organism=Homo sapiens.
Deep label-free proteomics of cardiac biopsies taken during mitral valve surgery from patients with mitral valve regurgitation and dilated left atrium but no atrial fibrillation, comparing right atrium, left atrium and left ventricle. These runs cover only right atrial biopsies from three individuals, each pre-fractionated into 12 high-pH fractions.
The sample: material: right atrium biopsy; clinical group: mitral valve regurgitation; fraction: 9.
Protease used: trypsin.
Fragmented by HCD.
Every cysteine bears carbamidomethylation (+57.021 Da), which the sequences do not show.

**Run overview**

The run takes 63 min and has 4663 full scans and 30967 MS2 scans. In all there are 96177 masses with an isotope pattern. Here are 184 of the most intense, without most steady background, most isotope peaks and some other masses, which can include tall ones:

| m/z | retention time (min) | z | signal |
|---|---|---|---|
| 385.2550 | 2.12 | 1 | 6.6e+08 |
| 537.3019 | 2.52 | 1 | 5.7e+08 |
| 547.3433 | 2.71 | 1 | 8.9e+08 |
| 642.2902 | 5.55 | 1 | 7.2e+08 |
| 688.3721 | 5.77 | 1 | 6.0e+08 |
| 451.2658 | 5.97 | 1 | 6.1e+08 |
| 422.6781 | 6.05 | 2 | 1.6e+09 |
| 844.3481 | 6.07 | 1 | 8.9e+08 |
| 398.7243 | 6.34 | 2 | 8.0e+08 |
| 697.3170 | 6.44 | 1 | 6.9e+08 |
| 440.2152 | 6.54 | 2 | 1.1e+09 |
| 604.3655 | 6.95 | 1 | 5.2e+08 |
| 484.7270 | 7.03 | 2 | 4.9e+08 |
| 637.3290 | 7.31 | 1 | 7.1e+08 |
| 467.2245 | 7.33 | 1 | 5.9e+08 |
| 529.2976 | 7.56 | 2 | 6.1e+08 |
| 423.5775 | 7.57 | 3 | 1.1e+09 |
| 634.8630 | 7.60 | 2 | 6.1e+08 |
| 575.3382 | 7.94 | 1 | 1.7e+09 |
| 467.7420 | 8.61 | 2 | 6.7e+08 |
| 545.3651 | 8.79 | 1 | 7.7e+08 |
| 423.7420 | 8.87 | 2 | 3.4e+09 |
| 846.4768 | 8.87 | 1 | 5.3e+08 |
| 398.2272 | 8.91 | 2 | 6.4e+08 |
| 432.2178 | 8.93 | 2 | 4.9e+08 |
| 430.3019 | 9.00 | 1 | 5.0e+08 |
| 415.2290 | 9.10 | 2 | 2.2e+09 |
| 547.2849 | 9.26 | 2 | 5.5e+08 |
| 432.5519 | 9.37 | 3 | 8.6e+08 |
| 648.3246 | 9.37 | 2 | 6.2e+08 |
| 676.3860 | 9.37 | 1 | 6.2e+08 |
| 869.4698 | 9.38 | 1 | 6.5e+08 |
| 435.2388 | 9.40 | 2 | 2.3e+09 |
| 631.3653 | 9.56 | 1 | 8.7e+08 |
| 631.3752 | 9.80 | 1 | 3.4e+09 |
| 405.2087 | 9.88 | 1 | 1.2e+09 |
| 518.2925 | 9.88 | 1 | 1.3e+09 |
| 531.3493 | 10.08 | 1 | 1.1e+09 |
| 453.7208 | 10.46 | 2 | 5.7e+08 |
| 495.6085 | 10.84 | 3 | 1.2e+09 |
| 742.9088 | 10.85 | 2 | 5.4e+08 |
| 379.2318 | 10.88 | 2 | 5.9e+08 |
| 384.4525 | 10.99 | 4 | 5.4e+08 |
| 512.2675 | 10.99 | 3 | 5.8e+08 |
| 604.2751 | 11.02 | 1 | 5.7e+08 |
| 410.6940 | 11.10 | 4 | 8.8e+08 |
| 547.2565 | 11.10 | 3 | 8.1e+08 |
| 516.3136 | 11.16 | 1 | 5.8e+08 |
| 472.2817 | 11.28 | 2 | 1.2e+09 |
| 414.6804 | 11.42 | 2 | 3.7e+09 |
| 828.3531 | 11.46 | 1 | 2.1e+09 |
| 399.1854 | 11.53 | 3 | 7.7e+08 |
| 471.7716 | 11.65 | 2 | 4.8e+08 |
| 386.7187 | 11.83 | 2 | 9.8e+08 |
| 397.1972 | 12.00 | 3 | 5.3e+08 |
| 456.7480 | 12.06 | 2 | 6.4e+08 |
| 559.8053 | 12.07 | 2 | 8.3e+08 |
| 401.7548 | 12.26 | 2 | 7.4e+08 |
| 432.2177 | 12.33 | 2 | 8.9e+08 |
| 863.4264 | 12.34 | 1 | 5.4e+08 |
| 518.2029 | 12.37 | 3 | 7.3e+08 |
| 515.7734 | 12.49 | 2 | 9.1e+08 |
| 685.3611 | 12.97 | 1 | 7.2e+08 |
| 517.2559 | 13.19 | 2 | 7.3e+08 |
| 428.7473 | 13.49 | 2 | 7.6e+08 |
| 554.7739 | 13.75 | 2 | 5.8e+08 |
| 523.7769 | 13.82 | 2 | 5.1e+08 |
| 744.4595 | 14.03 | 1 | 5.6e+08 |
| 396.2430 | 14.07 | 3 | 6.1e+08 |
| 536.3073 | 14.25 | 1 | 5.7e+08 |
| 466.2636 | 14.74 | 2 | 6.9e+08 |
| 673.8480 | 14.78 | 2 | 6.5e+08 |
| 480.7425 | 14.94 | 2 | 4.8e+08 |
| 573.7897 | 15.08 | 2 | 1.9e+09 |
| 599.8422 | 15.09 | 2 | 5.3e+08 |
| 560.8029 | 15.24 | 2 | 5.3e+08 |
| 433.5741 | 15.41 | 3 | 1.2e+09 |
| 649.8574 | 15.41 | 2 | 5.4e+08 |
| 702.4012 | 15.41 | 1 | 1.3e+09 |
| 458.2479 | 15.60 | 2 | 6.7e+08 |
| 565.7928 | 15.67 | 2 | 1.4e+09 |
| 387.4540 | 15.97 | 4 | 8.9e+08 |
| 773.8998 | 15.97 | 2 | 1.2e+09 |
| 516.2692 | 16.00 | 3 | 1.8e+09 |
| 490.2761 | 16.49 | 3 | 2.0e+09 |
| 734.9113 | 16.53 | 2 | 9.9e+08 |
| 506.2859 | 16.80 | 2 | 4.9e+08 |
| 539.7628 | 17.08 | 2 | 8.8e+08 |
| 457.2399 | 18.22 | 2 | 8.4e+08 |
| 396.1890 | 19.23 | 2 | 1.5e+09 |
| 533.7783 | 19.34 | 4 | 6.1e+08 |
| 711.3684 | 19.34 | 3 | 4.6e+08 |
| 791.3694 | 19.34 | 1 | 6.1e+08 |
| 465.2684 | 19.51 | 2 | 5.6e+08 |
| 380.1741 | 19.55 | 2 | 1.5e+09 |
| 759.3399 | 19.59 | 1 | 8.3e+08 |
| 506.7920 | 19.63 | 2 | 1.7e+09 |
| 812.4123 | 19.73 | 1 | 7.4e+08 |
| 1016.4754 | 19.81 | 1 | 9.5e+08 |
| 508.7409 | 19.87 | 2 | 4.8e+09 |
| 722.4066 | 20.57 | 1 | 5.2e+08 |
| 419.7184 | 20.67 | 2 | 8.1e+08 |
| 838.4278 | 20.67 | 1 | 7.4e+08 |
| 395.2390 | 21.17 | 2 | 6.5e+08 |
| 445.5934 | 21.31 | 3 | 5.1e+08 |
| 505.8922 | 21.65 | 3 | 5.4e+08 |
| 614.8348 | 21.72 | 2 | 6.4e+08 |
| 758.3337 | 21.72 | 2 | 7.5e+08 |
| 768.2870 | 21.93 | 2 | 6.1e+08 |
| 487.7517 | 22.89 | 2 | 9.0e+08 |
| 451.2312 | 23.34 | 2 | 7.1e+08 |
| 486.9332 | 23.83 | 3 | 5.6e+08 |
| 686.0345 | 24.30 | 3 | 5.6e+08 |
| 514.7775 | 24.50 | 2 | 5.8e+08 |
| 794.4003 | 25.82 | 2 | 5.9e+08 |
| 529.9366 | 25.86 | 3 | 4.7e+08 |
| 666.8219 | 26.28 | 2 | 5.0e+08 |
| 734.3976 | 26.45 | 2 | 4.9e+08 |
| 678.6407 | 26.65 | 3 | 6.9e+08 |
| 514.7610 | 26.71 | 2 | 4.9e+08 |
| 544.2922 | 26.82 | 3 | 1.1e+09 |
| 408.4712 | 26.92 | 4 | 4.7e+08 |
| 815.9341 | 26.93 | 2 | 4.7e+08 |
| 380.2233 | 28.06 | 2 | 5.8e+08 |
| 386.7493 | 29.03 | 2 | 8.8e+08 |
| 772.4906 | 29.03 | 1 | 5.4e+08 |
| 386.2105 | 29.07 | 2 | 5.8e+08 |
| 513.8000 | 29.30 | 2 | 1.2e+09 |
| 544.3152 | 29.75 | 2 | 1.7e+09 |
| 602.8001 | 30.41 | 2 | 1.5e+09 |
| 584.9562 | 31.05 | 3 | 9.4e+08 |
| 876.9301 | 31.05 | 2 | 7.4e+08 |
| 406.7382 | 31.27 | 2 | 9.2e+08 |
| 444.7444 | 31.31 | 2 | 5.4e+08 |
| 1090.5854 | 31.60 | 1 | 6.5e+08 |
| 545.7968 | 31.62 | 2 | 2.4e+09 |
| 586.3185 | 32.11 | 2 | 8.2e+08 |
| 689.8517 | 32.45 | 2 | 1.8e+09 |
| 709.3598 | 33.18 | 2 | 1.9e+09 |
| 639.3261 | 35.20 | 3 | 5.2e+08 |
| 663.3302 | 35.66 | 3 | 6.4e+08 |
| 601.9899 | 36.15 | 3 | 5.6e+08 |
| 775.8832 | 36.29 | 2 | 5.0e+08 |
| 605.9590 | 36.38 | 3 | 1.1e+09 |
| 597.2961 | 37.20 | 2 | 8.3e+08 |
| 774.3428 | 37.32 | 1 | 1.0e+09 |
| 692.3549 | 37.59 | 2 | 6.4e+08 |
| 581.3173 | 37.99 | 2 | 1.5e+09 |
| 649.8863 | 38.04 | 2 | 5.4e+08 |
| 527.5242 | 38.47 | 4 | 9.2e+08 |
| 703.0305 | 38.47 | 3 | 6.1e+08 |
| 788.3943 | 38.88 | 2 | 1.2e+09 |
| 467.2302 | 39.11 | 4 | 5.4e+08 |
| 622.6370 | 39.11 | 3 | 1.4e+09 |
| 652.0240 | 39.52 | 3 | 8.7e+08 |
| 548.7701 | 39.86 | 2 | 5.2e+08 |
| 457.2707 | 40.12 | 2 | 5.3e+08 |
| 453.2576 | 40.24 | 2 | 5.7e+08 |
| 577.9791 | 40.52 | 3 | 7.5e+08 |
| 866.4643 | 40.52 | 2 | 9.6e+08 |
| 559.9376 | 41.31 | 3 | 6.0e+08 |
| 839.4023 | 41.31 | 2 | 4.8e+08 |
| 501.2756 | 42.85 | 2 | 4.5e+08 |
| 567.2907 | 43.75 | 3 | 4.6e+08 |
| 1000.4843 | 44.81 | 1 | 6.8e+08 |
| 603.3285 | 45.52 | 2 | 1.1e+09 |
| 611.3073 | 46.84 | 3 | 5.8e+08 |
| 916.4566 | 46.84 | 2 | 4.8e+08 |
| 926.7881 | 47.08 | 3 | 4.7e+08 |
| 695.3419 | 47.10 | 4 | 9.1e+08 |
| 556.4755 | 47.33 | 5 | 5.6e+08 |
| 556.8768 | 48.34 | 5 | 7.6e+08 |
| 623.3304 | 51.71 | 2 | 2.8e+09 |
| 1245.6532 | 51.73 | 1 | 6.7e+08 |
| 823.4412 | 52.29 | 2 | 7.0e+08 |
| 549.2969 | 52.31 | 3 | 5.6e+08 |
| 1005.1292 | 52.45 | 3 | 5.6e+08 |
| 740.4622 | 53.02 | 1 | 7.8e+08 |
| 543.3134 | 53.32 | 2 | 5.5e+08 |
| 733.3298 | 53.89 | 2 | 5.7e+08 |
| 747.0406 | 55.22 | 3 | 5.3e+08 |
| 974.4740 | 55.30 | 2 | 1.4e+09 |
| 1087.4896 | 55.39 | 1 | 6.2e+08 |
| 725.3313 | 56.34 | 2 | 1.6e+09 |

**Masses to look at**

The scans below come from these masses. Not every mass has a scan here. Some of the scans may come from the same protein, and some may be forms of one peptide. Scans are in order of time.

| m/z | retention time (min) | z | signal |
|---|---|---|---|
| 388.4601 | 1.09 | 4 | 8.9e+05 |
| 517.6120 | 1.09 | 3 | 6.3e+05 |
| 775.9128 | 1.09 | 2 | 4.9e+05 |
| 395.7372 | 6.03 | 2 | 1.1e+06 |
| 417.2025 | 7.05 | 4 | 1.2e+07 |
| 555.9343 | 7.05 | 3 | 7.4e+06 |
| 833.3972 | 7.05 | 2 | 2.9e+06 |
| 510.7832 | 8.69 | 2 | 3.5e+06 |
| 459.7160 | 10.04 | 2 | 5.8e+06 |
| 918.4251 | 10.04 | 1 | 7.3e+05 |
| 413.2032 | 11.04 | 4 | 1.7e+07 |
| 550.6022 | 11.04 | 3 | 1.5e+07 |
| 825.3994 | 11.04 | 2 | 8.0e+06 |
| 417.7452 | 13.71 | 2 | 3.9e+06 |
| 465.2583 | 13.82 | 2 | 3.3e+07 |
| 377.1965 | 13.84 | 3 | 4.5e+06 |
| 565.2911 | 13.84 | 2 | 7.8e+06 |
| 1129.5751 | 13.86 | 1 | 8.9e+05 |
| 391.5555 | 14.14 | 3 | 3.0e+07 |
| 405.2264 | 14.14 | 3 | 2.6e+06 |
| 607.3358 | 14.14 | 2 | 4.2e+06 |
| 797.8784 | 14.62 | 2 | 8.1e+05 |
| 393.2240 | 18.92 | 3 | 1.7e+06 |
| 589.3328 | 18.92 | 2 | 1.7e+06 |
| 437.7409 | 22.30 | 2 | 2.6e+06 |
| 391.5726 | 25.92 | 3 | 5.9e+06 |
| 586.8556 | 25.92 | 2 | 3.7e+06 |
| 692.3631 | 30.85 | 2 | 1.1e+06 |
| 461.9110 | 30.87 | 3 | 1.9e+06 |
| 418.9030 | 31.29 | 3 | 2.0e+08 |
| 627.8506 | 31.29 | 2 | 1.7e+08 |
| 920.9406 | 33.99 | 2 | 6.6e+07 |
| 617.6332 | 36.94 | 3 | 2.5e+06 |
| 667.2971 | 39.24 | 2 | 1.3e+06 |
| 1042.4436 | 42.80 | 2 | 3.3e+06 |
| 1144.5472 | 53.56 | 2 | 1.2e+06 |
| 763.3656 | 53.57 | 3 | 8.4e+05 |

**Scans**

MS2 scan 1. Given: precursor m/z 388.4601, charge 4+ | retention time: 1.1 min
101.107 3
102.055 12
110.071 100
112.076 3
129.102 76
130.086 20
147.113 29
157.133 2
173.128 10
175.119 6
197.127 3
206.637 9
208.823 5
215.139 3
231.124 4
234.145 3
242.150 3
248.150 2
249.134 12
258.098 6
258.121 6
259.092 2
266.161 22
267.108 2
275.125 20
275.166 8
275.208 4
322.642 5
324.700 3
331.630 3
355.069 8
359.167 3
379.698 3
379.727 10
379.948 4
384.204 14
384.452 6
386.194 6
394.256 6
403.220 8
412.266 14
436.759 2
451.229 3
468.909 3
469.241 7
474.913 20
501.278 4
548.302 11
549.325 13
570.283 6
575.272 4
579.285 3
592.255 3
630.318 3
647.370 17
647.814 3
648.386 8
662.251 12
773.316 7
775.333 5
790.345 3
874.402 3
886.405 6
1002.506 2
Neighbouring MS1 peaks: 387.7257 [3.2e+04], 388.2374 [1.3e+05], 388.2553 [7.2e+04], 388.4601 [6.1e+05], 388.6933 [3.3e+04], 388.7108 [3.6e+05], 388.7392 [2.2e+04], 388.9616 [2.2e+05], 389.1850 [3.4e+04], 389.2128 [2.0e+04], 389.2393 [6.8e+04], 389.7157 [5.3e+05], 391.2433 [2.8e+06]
Plausible peptides:
1) KHHEEEIVHHKK	almost certain
Assignments: 101.107: a1, 102.055: immonium E, 110.071: immonium H, 129.102: y1-H2O, 130.086: y1-NH3, 147.113: y1, 206.637: y3++, 248.150: b2-H2O, 249.134: b2-NH3, 258.121: b4-NH3++, 259.092: int(EE), 266.161: b2, 267.108: int(HE), 275.125: int(HH), 275.166: y4++, 275.208: y2, 322.642: b5-NH3++, 324.700: y5++, 384.204: precursor-NH3++++, 384.452: precursor-NH3++++ M+1, 386.194: b3-NH3, 394.256: y3-H2O, 403.220: b3, 412.266: y3, 436.759: y7-H2O++, 468.909: b11+++, 474.913: y11+++, 501.278: y8-H2O++, 549.325: y4, 570.283: b9++, 773.316: b6-NH3, 790.345: b6, 886.405: b7-NH3, 1002.506: b8

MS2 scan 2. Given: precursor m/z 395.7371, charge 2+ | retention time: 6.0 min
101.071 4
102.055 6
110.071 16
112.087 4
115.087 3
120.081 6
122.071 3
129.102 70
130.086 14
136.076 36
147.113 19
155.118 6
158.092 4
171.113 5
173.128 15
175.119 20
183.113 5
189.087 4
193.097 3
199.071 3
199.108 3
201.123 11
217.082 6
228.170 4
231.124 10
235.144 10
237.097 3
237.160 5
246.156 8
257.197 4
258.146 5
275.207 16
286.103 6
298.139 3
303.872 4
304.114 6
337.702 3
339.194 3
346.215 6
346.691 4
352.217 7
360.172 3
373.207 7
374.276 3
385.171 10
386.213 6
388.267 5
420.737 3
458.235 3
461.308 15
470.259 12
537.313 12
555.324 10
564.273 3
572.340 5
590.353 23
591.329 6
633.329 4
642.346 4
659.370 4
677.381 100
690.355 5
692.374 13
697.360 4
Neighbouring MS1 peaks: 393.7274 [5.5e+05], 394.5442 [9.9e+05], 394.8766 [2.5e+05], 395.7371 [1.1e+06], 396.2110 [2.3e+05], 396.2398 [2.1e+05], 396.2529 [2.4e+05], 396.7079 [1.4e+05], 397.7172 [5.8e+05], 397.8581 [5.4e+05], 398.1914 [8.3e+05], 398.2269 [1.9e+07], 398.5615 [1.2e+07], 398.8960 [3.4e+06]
Plausible peptides:
1) ISESVKK	almost certain
Assignments: 102.055: immonium E, 129.102: y1-H2O, 130.086: y1-NH3, 147.113: y1, 173.128: a2, 183.113: b2-H2O, 201.123: b2, 257.197: y2-H2O, 275.207: y2, 286.103: int(SES-H2O), 304.114: int(SES), 339.194: y6++, 374.276: y3, 461.308: y4, 572.340: y5-H2O, 590.353: y5, 659.370: y6-H2O, 677.381: y6

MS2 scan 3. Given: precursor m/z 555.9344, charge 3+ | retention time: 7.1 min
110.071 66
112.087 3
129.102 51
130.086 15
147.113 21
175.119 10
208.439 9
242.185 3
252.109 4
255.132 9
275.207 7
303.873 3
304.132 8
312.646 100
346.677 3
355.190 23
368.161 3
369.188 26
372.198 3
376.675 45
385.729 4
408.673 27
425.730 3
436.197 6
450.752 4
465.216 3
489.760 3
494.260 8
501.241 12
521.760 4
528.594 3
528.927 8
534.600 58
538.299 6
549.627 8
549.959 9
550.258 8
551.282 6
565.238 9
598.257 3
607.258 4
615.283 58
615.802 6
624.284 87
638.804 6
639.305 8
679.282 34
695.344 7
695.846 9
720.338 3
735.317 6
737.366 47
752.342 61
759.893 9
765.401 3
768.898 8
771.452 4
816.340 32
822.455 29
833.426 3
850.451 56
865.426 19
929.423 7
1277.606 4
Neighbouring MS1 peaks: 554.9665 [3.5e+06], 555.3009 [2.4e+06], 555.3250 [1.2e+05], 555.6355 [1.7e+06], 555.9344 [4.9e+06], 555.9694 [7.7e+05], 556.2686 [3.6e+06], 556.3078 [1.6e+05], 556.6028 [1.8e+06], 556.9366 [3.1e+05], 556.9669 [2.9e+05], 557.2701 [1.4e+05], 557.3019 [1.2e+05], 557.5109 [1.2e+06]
Plausible peptides:
1) RTHNDIIHNENM[Oxidation]R	almost certain
Assignments: 110.071: immonium H, 112.087: immonium R-NH3, 175.119: y1, 252.109: int(HN), 255.132: b4++, 304.132: b5-NH3++, 312.646: b5++, 369.188: b6++, 372.198: y3-CH4SO, 376.675: y6-CH4SO++, 408.673: y6++, 425.730: b7++, 436.197: y3, 465.216: y7++, 489.760: y8-CH4SO++, 494.260: b8++, 501.241: y4-CH4SO, 521.760: y8++, 534.600: precursor-CH4SO+++, 550.258: precursor-NH3+++, 551.282: b9++, 565.238: y4, 607.258: b5-NH3, 615.283: y5-CH4SO, 615.802: b10++, 624.284: b5, 679.282: y5, 720.338: b6-NH3, 737.366: b6, 752.342: y6-CH4SO, 816.340: y6, 822.455: a7, 833.426: b7-NH3, 850.451: b7, 865.426: y7-CH4SO, 929.423: y7

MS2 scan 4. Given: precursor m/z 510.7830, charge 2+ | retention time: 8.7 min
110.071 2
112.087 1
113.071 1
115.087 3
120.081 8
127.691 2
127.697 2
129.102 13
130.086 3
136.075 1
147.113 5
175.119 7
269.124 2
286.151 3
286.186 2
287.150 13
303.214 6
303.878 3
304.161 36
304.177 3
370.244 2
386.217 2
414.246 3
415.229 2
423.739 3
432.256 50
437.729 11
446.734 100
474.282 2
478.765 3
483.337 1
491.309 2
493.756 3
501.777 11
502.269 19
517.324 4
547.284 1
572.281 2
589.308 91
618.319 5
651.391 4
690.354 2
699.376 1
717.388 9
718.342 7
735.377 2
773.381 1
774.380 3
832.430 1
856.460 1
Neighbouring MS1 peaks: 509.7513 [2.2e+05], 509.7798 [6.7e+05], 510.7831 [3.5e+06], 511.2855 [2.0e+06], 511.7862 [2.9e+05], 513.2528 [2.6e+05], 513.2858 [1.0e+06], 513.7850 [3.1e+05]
Plausible peptides:
1) FRVADQ[Deamidated]RK	almost certain
Assignments: 112.087: immonium R-NH3, 120.081: immonium F, 129.102: y1-H2O, 130.086: y1-NH3, 147.113: y1, 286.151: b5-H2O++, 286.186: y2-NH3, 287.150: b2-NH3, 303.214: y2, 304.177: b2, 386.217: b3-NH3, 414.246: y3-H2O, 415.229: y3-NH3, 432.256: y3, 437.729: b7++, 474.282: b4, 501.777: precursor-H2O++, 502.269: precursor-NH3++, 547.284: y4, 572.281: b5-NH3, 589.308: b5, 618.319: y5, 699.376: y6-H2O, 717.388: y6, 856.460: y7-NH3

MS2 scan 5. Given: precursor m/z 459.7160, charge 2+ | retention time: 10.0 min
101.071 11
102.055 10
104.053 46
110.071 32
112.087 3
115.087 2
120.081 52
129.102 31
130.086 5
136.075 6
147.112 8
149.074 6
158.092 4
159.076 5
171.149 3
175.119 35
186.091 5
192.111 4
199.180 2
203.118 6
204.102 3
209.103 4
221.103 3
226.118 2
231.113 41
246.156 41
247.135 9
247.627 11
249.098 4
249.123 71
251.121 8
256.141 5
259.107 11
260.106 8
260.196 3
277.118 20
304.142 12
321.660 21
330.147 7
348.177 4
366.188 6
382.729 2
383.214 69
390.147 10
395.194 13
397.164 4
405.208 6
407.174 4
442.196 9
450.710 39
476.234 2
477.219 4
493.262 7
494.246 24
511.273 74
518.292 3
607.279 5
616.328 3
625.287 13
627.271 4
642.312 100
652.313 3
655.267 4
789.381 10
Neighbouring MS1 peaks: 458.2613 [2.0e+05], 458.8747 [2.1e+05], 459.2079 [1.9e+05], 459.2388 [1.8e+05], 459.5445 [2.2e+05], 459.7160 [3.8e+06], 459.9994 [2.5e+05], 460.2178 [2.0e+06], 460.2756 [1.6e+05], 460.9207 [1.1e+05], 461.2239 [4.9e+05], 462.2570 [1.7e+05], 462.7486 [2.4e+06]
Plausible peptides:
1) EFMQHAR	almost certain
Assignments: 101.071: immonium Q, 102.055: a1, 104.053: immonium M, 110.071: immonium H, 112.087: immonium R-NH3, 120.081: immonium F, 158.092: y1-NH3, 175.119: y1, 209.103: int(HA), 246.156: y2, 247.627: y4-NH3++, 249.123: a2, 256.141: y4++, 259.107: b2-H2O, 260.106: int(MQ), 277.118: b2, 321.660: y5++, 366.188: y3-NH3, 383.214: y3, 390.147: b3-H2O, 395.194: y6++, 397.164: int(MQH), 407.174: int(FMQ), 450.710: precursor-H2O++, 493.262: y4-H2O, 494.246: y4-NH3, 511.273: y4, 625.287: y5-NH3, 642.312: y5, 655.267: b5-H2O, 789.381: y6

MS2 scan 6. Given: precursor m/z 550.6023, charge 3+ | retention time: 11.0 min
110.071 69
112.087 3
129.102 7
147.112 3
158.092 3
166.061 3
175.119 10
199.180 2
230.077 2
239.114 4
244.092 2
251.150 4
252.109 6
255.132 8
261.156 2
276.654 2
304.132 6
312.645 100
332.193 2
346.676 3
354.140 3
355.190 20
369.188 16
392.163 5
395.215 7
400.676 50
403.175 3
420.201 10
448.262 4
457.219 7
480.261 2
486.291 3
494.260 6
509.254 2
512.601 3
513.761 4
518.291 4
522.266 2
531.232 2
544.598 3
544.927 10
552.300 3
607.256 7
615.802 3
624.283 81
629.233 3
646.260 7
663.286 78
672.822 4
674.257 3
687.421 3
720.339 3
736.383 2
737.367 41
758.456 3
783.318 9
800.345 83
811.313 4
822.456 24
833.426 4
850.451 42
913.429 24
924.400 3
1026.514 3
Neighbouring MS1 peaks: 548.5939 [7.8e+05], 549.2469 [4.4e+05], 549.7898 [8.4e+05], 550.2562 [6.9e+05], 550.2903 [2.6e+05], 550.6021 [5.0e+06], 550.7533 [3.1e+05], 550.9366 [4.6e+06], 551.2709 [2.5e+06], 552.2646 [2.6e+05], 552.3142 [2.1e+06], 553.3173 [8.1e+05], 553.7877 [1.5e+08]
Against scan 3, the neutral mass is about 16.00 Da lighter. The peaks in common include that scan's b5, b5++, b6, b6++, b7, b8++, b10++ and y1. Moved by the same mass, divided by the ion's charge: that scan's y3 to 420.201, y5 to 663.286, y6 to 800.345, y6++ to 400.676, y7 to 913.429.
Plausible peptides:
1) RTHNDIIHNENMR	almost certain
Assignments: 110.071: immonium H, 112.087: immonium R-NH3, 158.092: y1-NH3, 175.119: y1, 230.077: int(ND), 239.114: int(TH), 244.092: int(NE), 251.150: int(IH), 252.109: int(HN), 255.132: b4++, 304.132: b5-NH3++, 312.645: b5++, 369.188: b6++, 392.163: y6-NH3++, 395.215: b3, 400.676: y6++, 403.175: y3-NH3, 420.201: y3, 457.219: y7++, 494.260: b8++, 509.254: b4, 513.761: y8++, 531.232: y4-H2O, 544.598: precursor-H2O+++, 544.927: precursor-NH3+++, 607.256: b5-NH3, 615.802: b10++, 624.283: b5, 646.260: y5-NH3, 663.286: y5, 672.822: b11++, 720.339: b6-NH3, 737.367: b6, 783.318: y6-NH3, 800.345: y6, 822.456: a7, 833.426: b7-NH3, 850.451: b7, 913.429: y7, 1026.514: y8

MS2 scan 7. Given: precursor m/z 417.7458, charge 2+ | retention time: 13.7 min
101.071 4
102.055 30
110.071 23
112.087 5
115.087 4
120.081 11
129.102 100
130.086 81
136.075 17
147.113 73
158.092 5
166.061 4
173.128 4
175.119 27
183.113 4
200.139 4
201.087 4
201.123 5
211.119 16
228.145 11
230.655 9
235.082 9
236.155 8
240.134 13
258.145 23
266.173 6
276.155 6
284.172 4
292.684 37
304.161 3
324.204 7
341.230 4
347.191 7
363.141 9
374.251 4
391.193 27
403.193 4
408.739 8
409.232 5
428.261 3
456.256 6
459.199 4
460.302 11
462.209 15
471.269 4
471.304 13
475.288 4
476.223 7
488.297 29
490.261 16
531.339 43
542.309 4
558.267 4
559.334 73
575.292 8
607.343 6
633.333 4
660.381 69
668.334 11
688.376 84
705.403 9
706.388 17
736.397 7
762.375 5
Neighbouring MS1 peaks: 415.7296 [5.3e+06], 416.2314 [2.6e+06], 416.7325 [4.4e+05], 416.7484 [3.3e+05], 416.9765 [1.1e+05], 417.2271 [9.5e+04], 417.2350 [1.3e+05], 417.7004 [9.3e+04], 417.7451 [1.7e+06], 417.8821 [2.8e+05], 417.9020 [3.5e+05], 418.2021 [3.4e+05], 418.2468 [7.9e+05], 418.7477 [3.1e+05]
Plausible peptides:
1) ARLFAEK	almost certain
Assignments: 102.055: immonium E, 112.087: immonium R-NH3, 120.081: immonium F, 129.102: y1-H2O, 130.086: y1-NH3, 147.113: y1, 201.087: int(AE), 211.119: b2-NH3, 228.145: b2, 258.145: y2-H2O, 276.155: y2, 324.204: b3-NH3, 341.230: b3, 347.191: y3, 408.739: precursor-H2O++, 409.232: precursor-NH3++, 460.302: a4, 471.269: b4-NH3, 488.297: b4, 531.339: a5, 542.309: b5-NH3, 559.334: b5, 607.343: y5, 660.381: a6, 688.376: b6

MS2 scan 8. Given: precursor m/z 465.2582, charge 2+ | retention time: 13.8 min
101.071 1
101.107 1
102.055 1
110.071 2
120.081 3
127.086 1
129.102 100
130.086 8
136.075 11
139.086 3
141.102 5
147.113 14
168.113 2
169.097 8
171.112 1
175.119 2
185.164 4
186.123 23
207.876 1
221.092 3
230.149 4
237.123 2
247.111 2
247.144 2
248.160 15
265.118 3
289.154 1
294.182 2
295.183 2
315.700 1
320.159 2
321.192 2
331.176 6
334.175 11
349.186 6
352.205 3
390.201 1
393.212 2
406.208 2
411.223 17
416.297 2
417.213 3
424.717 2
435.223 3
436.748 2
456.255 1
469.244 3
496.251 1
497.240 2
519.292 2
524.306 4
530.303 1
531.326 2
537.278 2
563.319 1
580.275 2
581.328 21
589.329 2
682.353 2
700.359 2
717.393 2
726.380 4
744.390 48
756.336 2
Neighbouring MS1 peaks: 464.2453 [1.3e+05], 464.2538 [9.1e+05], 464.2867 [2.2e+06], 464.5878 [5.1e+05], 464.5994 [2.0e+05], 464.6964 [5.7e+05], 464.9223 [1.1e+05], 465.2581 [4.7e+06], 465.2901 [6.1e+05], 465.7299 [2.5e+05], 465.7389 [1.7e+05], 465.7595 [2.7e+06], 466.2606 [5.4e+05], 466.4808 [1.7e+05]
Plausible peptides:
1) GKYGIYTK	almost certain
Assignments: 101.107: immonium K, 129.102: y1-H2O, 130.086: y1-NH3, 136.075: immonium Y, 147.113: y1, 168.113: b2-H2O, 169.097: b2-NH3, 171.112: int(GI), 186.123: b2, 221.092: int(YG), 230.149: y2-H2O, 237.123: int(YT-CO), 248.160: y2, 265.118: int(YT), 321.192: a3, 331.176: b3-H2O, 334.175: int(YGI), 349.186: b3, 393.212: y3-H2O, 406.208: b4, 411.223: y3, 435.223: int(GIYT), 436.748: y7++, 456.255: precursor-H2O++, 497.240: int(YGIY), 519.292: b5, 524.306: y4, 563.319: y5-H2O, 581.328: y5, 682.353: b6, 726.380: y6-H2O, 744.390: y6

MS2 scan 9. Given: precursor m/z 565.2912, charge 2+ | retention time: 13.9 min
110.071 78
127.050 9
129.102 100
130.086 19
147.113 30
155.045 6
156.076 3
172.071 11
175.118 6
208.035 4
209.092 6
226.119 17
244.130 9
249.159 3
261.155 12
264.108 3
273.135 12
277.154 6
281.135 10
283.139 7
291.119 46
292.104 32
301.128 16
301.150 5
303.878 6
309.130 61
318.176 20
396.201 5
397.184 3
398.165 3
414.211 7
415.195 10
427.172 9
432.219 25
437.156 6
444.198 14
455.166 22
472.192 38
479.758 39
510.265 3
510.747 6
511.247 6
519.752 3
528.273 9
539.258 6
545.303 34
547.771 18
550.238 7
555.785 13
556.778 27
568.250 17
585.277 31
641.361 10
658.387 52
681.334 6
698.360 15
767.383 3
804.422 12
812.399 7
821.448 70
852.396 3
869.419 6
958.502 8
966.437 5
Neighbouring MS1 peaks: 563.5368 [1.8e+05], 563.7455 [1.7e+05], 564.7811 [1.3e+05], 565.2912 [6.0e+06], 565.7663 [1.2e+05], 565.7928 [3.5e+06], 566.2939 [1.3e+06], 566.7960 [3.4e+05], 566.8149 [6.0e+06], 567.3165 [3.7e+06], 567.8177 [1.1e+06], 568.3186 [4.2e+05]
Plausible peptides:
1) GNHYILNGNK	almost certain
Assignments: 110.071: immonium H, 129.102: y1-H2O, 130.086: y1-NH3, 147.113: y1, 155.045: b2-NH3, 172.071: b2, 244.130: y2-NH3, 249.159: int(YI-CO), 261.155: y2, 273.135: int(HY-CO), 277.154: int(YI), 281.135: a3, 291.119: b3-H2O, 292.104: b3-NH3, 301.128: int(HY), 301.150: y3-NH3, 309.130: b3, 318.176: y3, 414.211: y4-H2O, 415.195: y4-NH3, 432.219: y4, 444.198: a4, 455.166: b4-NH3, 472.192: b4, 479.758: y8++, 528.273: y5-NH3, 545.303: y5, 556.778: precursor-NH3++, 568.250: b5-NH3, 585.277: b5, 641.361: y6-NH3, 658.387: y6, 681.334: b6-NH3, 698.360: b6, 804.422: y7-NH3, 812.399: b7, 821.448: y7, 852.396: b8-NH3, 869.419: b8, 958.502: y8, 966.437: b9-NH3

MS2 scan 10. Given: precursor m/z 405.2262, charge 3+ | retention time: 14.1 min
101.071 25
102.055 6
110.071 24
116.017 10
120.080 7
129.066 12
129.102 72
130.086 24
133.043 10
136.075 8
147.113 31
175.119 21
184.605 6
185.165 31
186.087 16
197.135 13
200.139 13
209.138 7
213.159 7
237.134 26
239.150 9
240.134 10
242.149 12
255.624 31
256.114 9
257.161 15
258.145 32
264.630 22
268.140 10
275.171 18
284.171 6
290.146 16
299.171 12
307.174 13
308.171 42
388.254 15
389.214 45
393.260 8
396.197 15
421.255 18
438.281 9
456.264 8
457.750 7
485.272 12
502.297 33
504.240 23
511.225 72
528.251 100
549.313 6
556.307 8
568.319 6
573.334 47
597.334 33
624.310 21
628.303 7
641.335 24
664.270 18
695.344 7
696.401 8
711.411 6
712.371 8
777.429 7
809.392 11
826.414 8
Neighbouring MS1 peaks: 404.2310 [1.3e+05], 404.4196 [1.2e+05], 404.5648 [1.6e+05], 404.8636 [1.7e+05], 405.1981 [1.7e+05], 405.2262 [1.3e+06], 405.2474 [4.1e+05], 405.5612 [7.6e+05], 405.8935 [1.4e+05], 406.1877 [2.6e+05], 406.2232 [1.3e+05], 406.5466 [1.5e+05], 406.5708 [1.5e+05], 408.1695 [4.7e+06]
Plausible peptides:
1) QRQDLANLQK	almost certain
Assignments: 101.071: a1, 129.102: y1-H2O, 130.086: y1-NH3, 147.113: y1, 186.087: int(AN), 242.149: int(LQ), 255.624: b4-H2O++, 256.114: b4-NH3++, 257.161: y2-H2O, 258.145: y2-NH3, 264.630: b4++, 268.140: b2-NH3, 275.171: y2, 299.171: int(LAN), 388.254: y3, 396.197: b3-NH3, 485.272: y4-NH3, 502.297: y4, 511.225: b4-NH3, 528.251: b4, 556.307: y5-NH3, 573.334: y5, 624.310: b5-NH3, 641.335: b5, 695.344: b6-NH3, 712.371: b6, 809.392: b7-NH3, 826.414: b7

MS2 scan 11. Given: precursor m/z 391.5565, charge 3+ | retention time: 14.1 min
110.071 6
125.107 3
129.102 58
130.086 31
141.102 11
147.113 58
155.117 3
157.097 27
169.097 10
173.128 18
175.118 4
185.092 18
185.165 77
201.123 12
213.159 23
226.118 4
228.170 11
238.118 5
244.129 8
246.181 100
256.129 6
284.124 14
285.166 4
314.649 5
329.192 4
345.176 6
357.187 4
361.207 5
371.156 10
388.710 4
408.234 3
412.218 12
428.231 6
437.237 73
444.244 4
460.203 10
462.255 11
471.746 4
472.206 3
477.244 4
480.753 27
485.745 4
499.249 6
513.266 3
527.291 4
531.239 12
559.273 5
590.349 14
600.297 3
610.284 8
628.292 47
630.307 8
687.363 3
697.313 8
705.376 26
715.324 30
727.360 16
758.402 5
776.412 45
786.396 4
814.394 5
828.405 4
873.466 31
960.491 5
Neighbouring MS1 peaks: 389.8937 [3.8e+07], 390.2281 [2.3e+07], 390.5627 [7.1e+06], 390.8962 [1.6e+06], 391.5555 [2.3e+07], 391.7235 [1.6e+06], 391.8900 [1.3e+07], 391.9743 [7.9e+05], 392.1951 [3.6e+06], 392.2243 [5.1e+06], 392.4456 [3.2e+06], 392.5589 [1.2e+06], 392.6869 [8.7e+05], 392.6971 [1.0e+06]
Plausible peptides:
1) VLSLEEDVLR	less likely
2) KGAEVDLVDVK	less likely
Assignments under the best match: 175.118: y1, 185.165: a2, 213.159: b2, 428.231: y7-H2O++, 437.237: y7++, 471.746: y8-H2O++, 480.753: y8++, 873.466: y7, 960.491: y8

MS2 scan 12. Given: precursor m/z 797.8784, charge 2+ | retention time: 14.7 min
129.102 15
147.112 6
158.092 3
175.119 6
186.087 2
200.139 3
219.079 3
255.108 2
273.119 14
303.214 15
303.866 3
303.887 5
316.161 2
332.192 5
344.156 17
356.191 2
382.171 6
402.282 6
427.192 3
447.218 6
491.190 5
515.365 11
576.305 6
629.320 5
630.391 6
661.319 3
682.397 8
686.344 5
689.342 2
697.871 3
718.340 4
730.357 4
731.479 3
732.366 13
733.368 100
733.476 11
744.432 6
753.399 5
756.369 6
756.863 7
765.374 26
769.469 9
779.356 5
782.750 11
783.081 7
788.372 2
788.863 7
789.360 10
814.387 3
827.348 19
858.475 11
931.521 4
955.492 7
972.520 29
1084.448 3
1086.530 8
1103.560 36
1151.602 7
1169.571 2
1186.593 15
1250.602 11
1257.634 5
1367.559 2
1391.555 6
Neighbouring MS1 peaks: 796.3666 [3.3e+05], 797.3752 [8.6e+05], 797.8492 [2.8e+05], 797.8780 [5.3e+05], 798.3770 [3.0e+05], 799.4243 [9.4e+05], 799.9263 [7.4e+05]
Plausible peptides:
1) ASNAM[Oxidation]MNNNDLVRK isolated at M+1	almost certain
Assignments: 129.102: y1-H2O, 147.112: y1, 255.108: b3-H2O, 273.119: b3, 303.214: y2, 316.161: a4, 344.156: b4, 402.282: y3, 427.192: b5-CH4SO, 491.190: b5, 515.365: y4, 629.320: y11-CH4SO++, 630.391: y5, 661.319: y11++, 686.344: y12-CH4SO++, 718.340: y12++, 744.432: y6, 765.374: precursor-CH4SO++, 788.372: precursor-H2O++, 788.863: precursor-NH3++, 789.360: precursor-NH3++ M+1, 858.475: y7, 955.492: y8-NH3, 972.520: y8, 1086.530: y9-NH3, 1103.560: y9, 1186.593: y10-CH4SO, 1250.602: y10, 1257.634: y11-CH4SO

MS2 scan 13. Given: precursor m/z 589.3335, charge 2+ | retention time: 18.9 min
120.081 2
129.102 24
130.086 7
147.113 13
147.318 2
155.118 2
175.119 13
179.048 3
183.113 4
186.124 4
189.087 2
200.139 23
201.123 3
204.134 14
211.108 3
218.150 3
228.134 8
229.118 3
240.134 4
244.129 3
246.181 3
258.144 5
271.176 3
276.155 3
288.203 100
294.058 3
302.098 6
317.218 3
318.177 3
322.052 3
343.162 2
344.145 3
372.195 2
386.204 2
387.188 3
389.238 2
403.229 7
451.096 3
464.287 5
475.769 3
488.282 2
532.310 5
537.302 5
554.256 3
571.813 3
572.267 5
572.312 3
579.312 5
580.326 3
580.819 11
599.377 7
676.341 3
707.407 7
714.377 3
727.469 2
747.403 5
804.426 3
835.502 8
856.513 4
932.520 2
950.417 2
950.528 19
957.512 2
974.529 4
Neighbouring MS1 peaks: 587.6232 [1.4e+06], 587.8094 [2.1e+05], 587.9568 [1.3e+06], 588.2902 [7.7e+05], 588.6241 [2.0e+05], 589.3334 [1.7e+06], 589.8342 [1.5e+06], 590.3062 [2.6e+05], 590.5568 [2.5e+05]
Plausible peptides:
1) NLDKKDFLGK	almost certain
Assignments: 120.081: immonium F, 129.102: y1-H2O, 130.086: y1-NH3, 147.113: y1, 186.124: y2-H2O, 200.139: a2, 204.134: y2, 211.108: b2-NH3, 228.134: b2, 317.218: y3, 343.162: b3, 464.287: y4, 475.769: y8++, 532.310: y9++, 579.312: y5, 580.326: precursor-H2O++, 580.819: precursor-NH3++, 707.407: y6, 714.377: b6, 835.502: y7, 932.520: y8-H2O, 950.528: y8, 974.529: b8
Probably mixed in: LNNCGMGIGGGK (2+, m/z 589.28): 318.177: y4, 488.282: y6, 676.341: y8, 950.417: y10

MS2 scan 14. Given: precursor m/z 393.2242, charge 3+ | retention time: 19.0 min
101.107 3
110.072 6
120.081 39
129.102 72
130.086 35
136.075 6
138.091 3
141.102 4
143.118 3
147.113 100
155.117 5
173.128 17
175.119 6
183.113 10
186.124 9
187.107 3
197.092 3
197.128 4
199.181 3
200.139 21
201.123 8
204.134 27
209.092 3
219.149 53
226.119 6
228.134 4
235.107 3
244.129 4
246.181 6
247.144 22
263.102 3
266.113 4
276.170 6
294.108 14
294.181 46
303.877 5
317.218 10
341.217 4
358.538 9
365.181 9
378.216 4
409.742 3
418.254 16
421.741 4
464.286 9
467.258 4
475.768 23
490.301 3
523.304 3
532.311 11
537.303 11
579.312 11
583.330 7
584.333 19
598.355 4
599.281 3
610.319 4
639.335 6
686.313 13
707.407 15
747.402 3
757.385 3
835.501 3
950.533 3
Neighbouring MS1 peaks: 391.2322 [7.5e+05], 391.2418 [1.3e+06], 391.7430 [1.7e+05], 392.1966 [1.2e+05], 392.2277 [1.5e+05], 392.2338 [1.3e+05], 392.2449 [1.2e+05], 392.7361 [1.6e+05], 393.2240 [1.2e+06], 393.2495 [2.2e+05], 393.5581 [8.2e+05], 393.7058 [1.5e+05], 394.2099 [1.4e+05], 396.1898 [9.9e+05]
The same neutral mass as scan 13, at another charge and at about the same time. The peaks in common include scan 13's y3, y4, y5, y6, y7, y8, y8++ and y9++.
Plausible peptides:
1) NLDKKDFLGK	almost certain
Assignments: 101.107: immonium K, 120.081: immonium F, 129.102: y1-H2O, 130.086: y1-NH3, 147.113: y1, 186.124: y2-H2O, 187.107: y2-NH3, 200.139: a2, 204.134: y2, 228.134: b2, 235.107: int(DF-CO), 244.129: int(DK), 263.102: int(DF), 317.218: y3, 409.742: y7-NH3++, 418.254: y7++, 464.286: y4, 467.258: y8-NH3++, 475.768: y8++, 523.304: y9-H2O++, 532.311: y9++, 579.312: y5, 707.407: y6, 835.501: y7, 950.533: y8

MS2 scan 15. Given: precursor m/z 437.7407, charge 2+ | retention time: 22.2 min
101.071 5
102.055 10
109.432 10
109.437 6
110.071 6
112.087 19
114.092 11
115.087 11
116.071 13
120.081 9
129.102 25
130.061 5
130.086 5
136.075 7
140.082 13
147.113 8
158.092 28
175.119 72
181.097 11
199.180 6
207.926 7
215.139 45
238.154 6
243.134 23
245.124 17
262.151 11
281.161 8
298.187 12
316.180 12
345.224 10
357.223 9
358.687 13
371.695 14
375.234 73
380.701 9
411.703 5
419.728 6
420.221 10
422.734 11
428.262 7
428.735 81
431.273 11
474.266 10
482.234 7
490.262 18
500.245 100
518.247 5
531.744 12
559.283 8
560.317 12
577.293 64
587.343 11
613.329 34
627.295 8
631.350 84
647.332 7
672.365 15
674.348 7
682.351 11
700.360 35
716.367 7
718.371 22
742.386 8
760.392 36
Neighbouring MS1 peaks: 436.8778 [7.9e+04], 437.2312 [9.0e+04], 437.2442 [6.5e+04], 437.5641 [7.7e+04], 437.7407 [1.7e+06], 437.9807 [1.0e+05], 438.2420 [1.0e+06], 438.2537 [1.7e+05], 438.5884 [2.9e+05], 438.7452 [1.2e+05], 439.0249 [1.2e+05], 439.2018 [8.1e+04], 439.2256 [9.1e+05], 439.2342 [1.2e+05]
Plausible peptides:
1) LSRDDIR	less likely
Assignments: 112.087: immonium R-NH3, 158.092: y1-NH3, 175.119: y1, 357.223: b3, 428.735: precursor-H2O++, 500.245: y4-H2O, 672.365: a6, 674.348: y5, 682.351: b6-H2O, 700.360: b6

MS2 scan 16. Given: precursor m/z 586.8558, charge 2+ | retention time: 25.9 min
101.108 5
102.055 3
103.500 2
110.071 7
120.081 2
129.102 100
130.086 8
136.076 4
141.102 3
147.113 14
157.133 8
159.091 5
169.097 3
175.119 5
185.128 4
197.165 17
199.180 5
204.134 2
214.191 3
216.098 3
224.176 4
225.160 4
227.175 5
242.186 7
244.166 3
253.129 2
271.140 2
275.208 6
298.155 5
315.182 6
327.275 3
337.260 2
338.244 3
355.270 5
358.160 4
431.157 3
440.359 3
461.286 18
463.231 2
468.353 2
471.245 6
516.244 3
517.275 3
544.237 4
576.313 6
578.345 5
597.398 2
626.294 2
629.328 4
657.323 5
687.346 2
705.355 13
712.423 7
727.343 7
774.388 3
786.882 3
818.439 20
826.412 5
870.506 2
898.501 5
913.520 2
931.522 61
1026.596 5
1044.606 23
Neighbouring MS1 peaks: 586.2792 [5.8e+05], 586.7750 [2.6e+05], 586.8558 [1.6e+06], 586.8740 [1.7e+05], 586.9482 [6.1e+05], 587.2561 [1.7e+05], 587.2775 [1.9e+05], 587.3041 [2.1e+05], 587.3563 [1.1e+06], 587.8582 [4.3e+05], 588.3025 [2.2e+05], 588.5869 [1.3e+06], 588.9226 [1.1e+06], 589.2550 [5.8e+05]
Plausible peptides:
1) KILIEDWKK	almost certain
Assignments: 101.108: a1, 102.055: immonium E, 129.102: y1-H2O, 130.086: y1-NH3, 147.113: y1, 159.091: immonium W, 199.180: int(IL-CO), 214.191: a2, 224.176: b2-H2O, 225.160: b2-NH3, 227.175: int(IL), 242.186: b2, 275.208: y2, 315.182: int(WK), 327.275: a3, 337.260: b3-H2O, 338.244: b3-NH3, 355.270: b3, 358.160: int(IED), 431.157: int(EDW), 440.359: a4, 461.286: y3, 468.353: b4, 471.245: int(LIED), 544.237: int(IEDW), 576.313: y4, 578.345: precursor-NH3++, 597.398: b5, 687.346: y5-H2O, 705.355: y5, 712.423: b6, 818.439: y6, 870.506: a7, 898.501: b7, 913.520: y7-H2O, 931.522: y7, 1026.596: b8, 1044.606: y8

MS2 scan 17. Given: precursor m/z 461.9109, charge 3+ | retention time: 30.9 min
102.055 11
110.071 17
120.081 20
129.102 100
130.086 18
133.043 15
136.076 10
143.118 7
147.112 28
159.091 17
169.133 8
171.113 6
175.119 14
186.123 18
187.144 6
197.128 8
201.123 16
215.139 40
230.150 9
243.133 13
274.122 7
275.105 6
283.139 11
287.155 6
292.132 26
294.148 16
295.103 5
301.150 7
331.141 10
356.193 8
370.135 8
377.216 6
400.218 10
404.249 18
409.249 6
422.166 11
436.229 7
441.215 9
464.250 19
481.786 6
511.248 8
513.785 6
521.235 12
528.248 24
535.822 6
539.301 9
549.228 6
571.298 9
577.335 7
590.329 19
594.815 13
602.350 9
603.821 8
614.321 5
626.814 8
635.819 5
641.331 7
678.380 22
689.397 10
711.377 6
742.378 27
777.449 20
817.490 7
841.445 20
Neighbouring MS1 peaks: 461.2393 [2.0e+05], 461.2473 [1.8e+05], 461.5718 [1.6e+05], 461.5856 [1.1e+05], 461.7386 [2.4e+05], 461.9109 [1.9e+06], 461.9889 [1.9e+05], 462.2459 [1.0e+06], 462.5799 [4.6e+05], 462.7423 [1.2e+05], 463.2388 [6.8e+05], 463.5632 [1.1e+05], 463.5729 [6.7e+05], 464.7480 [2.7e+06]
Plausible peptides:
1) LEDGKVTISFM[Oxidation]K	almost certain
Assignments: 102.055: immonium E, 120.081: immonium F, 129.102: y1-H2O, 130.086: y1-NH3, 147.112: y1, 215.139: a2, 230.150: y2-CH4SO, 243.133: b2, 294.148: y2, 301.150: int(DGK), 377.216: y3-CH4SO, 400.218: int(DGKV), 441.215: y3, 464.250: y4-CH4SO, 481.786: y9-CH4SO++, 513.785: y9++, 528.248: y4, 539.301: y10-CH4SO++, 571.298: y10++, 577.335: y5-CH4SO, 603.821: y11-CH4SO++, 626.814: y11-H2O++, 635.819: y11++, 641.331: y5, 678.380: y6-CH4SO, 742.378: y6, 777.449: y7-CH4SO, 841.445: y7

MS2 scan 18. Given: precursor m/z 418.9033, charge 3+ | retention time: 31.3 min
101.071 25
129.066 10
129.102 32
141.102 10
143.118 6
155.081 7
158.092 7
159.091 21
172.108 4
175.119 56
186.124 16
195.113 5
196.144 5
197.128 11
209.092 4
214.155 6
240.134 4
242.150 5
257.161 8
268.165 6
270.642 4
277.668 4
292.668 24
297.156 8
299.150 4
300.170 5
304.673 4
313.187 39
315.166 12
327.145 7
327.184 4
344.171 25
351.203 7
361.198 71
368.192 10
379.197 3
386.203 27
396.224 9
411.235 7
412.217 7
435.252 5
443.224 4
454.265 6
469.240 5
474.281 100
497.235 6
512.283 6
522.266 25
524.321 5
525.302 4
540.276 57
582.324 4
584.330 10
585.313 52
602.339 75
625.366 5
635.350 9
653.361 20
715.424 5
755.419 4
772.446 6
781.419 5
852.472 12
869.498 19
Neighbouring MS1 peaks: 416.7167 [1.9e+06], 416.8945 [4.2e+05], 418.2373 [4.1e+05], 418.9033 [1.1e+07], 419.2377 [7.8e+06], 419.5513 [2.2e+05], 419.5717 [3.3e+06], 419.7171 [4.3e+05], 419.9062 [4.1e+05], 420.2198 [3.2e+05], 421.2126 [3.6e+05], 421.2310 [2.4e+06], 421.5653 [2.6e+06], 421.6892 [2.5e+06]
Plausible peptides:
1) AGKEPGLQIWR	almost certain
Assignments: 101.071: a2, 129.066: b2, 155.081: int(PG), 158.092: y1-NH3, 159.091: immonium W, 175.119: y1, 186.124: int(GK), 214.155: int(LQ-CO), 240.134: b3-NH3, 242.150: int(LQ), 257.161: b3, 268.165: int(PGL), 270.642: b6++, 297.156: int(GKE-H2O), 300.170: int(IW), 315.166: int(GKE), 327.184: b7++, 344.171: y2-NH3, 361.198: y2, 368.192: b4-H2O, 386.203: b4, 396.224: int(PGLQ), 412.217: int(GKEP), 435.252: y7++, 474.281: y3, 512.283: a6, 522.266: b6-H2O, 540.276: b6, 584.330: y4-H2O, 585.313: y4-NH3, 602.339: y4, 625.366: a7, 635.350: b7-H2O, 653.361: b7, 715.424: y5, 755.419: y6-NH3, 772.446: y6, 781.419: b8, 852.472: y7-NH3, 869.498: y7

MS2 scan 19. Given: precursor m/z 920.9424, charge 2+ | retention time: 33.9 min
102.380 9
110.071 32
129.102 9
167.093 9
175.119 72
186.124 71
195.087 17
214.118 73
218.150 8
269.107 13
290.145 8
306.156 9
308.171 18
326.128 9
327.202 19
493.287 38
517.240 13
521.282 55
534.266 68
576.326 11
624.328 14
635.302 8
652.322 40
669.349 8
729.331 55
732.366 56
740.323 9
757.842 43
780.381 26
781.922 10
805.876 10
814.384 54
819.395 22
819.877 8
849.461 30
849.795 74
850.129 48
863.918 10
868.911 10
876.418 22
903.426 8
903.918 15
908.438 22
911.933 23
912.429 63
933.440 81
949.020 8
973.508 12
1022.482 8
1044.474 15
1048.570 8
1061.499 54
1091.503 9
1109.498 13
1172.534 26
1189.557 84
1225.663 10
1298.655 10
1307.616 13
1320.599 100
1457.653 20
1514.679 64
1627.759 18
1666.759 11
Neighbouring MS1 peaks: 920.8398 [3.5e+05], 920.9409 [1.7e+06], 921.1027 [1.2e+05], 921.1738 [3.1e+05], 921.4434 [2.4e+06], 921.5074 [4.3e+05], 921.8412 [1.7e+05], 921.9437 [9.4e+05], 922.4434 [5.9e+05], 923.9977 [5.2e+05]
Plausible peptides:
1) NVLGHMQQGGSPTPFDR	almost certain
Assignments: 110.071: immonium H, 167.093: int(GH-CO), 175.119: y1, 186.124: a2, 195.087: int(GH), 214.118: b2, 269.107: int(HM), 290.145: y2, 308.171: int(LGH), 326.128: int(GHM), 327.202: b3, 493.287: a5, 517.240: y4-NH3, 521.282: b5, 534.266: y4, 624.328: a6, 635.302: b6-NH3, 652.322: b6, 729.331: y13++, 732.366: y6, 757.842: y14++, 780.381: b7, 805.876: y15-NH3++, 814.384: y15++, 819.395: y7, 863.918: y16++, 876.418: y8, 908.438: b8, 911.933: precursor-H2O++, 912.429: precursor-NH3++, 933.440: y9, 1022.482: b10, 1044.474: y10-NH3, 1061.499: y10, 1091.503: b11-H2O, 1172.534: y11-NH3, 1189.557: y11, 1307.616: b13, 1320.599: y12, 1457.653: y13, 1514.679: y14, 1627.759: y15, 1666.759: b16

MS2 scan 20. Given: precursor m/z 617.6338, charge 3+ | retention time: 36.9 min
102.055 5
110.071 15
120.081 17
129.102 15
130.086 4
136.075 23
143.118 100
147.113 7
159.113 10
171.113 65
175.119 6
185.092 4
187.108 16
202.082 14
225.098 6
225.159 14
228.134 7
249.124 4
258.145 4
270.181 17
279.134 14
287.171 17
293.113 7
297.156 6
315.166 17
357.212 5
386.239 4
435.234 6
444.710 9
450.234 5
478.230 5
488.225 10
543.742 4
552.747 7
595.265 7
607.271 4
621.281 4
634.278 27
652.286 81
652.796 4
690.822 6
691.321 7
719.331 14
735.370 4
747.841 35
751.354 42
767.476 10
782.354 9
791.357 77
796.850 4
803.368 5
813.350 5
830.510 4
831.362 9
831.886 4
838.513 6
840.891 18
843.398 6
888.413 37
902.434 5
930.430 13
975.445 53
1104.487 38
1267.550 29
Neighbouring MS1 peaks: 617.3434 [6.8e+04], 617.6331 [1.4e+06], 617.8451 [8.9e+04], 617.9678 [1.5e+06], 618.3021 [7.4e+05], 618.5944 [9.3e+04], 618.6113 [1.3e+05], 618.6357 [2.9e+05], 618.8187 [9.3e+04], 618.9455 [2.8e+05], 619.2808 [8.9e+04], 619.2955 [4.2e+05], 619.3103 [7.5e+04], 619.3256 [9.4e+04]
Plausible peptides:
1) KGVCIWECIDRM[Oxidation]HK isolated at M+3	about even
Assignments: 102.055: immonium E, 110.071: immonium H, 129.102: y1-H2O, 130.086: y1-NH3, 147.113: y1, 488.225: y7++, 543.742: y8-H2O++, 552.747: y8++, 782.354: y11++, 831.886: y12++, 975.445: y7, 1104.487: y8

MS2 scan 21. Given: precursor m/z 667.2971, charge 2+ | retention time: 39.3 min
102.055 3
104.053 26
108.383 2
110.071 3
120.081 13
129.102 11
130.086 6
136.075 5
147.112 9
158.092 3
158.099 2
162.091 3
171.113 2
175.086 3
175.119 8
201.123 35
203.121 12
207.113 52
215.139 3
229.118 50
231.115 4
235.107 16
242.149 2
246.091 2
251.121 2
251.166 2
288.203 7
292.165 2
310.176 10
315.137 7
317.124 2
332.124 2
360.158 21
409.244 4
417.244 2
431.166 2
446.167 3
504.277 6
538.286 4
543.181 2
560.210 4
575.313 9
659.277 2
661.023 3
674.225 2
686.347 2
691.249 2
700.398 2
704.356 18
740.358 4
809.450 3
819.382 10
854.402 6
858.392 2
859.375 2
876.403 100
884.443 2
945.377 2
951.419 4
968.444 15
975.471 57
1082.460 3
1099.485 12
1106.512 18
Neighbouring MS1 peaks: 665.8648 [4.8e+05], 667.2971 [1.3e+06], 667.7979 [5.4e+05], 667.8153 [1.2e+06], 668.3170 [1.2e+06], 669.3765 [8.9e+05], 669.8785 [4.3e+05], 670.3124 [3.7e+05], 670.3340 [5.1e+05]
Plausible peptides:
1) SFMNNW[Oxidation]EVYK	highly likely
Assignments: 102.055: immonium E, 104.053: immonium M, 120.081: immonium F, 129.102: y1-H2O, 130.086: y1-NH3, 136.075: immonium Y, 147.112: y1, 207.113: a2, 235.107: b2, 292.165: y2-H2O, 310.176: y2, 409.244: y3, 431.166: int(NNW[Oxidation]), 446.167: int(NW[Oxidation]E), 538.286: y4, 560.210: int(NNW[Oxidation]E), 740.358: y5, 854.402: y6, 951.419: y7-NH3, 968.444: y7, 1082.460: y8-NH3, 1099.485: y8

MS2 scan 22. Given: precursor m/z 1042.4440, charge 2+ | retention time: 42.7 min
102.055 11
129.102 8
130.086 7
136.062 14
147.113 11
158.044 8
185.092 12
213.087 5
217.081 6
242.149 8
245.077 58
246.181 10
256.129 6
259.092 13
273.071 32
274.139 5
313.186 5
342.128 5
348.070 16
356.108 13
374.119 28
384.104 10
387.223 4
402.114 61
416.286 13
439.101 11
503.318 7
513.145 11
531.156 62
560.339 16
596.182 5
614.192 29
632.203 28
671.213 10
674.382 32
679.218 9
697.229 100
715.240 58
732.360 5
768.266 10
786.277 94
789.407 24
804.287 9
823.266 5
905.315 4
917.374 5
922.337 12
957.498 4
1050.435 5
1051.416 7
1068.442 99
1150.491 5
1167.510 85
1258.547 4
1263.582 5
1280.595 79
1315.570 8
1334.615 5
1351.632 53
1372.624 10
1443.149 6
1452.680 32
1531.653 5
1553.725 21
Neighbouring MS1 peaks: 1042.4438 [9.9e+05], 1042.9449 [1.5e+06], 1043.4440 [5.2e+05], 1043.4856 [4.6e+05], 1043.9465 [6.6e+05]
Plausible peptides:
1) CDEDETTALVCDNGSGLVK isolated at M+1	about even
2) CDDEETTALVCDNGSGLVK isolated at M+1	less likely
3) CDEDETTALVCDN[Deamidated]GSGLVK	less likely
Assignments under the best match: 102.055: immonium E, 129.102: y1-H2O, 130.086: y1-NH3, 147.113: y1, 246.181: y2, 416.286: y4, 503.318: y5, 560.339: y6, 674.382: y7, 789.407: y8

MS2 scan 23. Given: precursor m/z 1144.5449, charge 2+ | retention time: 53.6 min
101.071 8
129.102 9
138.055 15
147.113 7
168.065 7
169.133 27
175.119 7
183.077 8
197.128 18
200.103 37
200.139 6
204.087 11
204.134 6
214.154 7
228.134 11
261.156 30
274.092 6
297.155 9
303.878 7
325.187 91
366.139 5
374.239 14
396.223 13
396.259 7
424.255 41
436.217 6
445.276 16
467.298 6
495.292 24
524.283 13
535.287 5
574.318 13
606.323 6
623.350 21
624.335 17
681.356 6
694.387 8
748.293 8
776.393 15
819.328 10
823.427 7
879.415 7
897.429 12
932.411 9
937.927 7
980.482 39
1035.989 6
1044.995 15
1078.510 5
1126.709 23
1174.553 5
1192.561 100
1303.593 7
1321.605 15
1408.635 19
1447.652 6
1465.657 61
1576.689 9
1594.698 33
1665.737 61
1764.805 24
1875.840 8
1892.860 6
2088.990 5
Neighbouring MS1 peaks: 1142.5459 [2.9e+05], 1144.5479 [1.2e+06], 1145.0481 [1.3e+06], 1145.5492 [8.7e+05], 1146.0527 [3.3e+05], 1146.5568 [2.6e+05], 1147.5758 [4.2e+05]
Plausible peptides:
1) AQPVQVAEGSEPDGFW[Oxidation]EALGGK	highly likely
Assignments: 101.071: immonium Q, 129.102: y1-H2O, 147.113: y1, 169.133: int(PV-CO), 183.077: b2-NH3, 197.128: int(PV), 200.103: b2, 200.139: int(VQ-CO), 204.134: y2, 228.134: int(VQ), 261.156: y3, 297.155: b3, 325.187: int(QPV), 374.239: y4, 396.223: b4, 424.255: int(PVQV), 445.276: y5, 495.292: int(PVQVA), 524.283: b5, 574.318: y6, 606.323: b6-NH3, 623.350: b6, 624.335: int(PVQVAE), 694.387: b7, 748.293: int(PDGFW[Oxidation]E), 776.393: y7, 823.427: b8, 937.927: y18-H2O++, 980.482: y9, 1035.989: y20-H2O++, 1044.995: y20++, 1078.510: b11-H2O, 1174.553: y11-H2O, 1192.561: y11, 1303.593: y12-H2O, 1321.605: y12, 1408.635: y13, 1447.652: y14-H2O, 1465.657: y14, 1576.689: y15-H2O, 1594.698: y15, 1665.737: y16, 1764.805: y17, 1875.840: y18-NH3, 1892.860: y18, 2088.990: y20

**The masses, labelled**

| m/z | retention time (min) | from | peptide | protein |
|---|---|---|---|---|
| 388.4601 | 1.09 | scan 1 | KHHEEEIVHHKK | ATP5IF1 |
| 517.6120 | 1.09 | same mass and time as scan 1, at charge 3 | KHHEEEIVHHKK | ATP5IF1 |
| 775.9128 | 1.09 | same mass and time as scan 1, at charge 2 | KHHEEEIVHHKK | ATP5IF1 |
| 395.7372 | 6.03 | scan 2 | ISESVKK | ZW10 |
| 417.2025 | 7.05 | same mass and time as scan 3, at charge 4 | RTHNDIIHNENM[Oxidation]R | EZR |
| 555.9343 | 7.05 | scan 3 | RTHNDIIHNENM[Oxidation]R | EZR |
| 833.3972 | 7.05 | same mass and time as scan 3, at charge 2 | RTHNDIIHNENM[Oxidation]R | EZR |
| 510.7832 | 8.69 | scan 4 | FRVADQ[Deamidated]RK | COX6C |
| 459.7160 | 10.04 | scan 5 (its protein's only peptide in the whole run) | EFMQHAR | MRPL45 (rests on one peptide) |
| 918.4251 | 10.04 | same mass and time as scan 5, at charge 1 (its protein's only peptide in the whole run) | EFMQHAR | MRPL45 (rests on one peptide) |
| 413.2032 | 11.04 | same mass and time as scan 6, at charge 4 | RTHNDIIHNENMR | EZR |
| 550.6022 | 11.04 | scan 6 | RTHNDIIHNENMR | EZR |
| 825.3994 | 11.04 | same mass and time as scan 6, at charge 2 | RTHNDIIHNENMR | EZR |
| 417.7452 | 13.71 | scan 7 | ARLFAEK | FLII |
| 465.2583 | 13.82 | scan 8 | GKYGIYTK | F9 (or a close relative) |
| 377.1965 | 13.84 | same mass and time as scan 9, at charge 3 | GNHYILNGNK | IVD |
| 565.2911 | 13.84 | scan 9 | GNHYILNGNK | IVD |
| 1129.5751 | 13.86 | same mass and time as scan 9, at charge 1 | GNHYILNGNK | IVD |
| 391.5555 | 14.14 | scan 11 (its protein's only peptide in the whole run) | VLSLEEDVLR (only a guess) | STAB2, if the peptide is right (rests on one peptide) |
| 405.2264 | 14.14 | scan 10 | QRQDLANLQK | AKAP13 |
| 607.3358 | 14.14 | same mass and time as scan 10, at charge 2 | QRQDLANLQK | AKAP13 |
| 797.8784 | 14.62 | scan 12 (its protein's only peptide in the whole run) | ASNAM[Oxidation]MNNNDLVRK isolated at M+1 | TMOD1 (rests on one peptide) |
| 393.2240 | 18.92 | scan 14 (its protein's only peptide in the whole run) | NLDKKDFLGK | CPNE1 (rests on one peptide) |
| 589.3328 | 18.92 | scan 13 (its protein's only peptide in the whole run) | NLDKKDFLGK | CPNE1 (rests on one peptide) |
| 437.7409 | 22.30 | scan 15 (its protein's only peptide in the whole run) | LSRDDIR (only a guess) | NLRP4, if the peptide is right (rests on one peptide) |
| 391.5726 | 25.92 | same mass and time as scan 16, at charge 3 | KILIEDWKK | PRKCSH |
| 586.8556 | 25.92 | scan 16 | KILIEDWKK | PRKCSH |
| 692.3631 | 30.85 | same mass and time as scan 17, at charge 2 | LEDGKVTISFM[Oxidation]K | PPP5C |
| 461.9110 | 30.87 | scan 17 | LEDGKVTISFM[Oxidation]K | PPP5C |
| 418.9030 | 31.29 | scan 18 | AGKEPGLQIWR | GSN |
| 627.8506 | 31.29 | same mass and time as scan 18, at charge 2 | AGKEPGLQIWR | GSN |
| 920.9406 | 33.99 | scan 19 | NVLGHMQQGGSPTPFDR | PFKM |
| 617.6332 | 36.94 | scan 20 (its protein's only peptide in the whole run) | KGVCIWECIDRM[Oxidation]HK isolated at M+3 (only a guess) | SBF2, if the peptide is right (rests on one peptide) |
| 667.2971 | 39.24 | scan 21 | SFMNNW[Oxidation]EVYK | PFKM |
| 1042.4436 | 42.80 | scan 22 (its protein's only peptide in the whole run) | CDEDETTALVCDNGSGLVK isolated at M+1 (uncertain) | ACTA1, if the peptide is right (rests on one peptide) |
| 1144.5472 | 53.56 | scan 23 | AQPVQVAEGSEPDGFW[Oxidation]EALGGK | GSN |
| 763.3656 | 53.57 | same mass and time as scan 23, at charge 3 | AQPVQVAEGSEPDGFW[Oxidation]EALGGK | GSN |

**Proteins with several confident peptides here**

- Scans 18 and 23: 2 peptides of Gelsolin (GSN, P06396). These scans cover residues 62-72 and 627-648 of its 782 residues.
- Scans 19 and 21: 2 peptides of ATP-dependent 6-phosphofructokinase, muscle type (PFKM, P08237). These scans cover residues 377-386 and 657-673 of its 780 residues.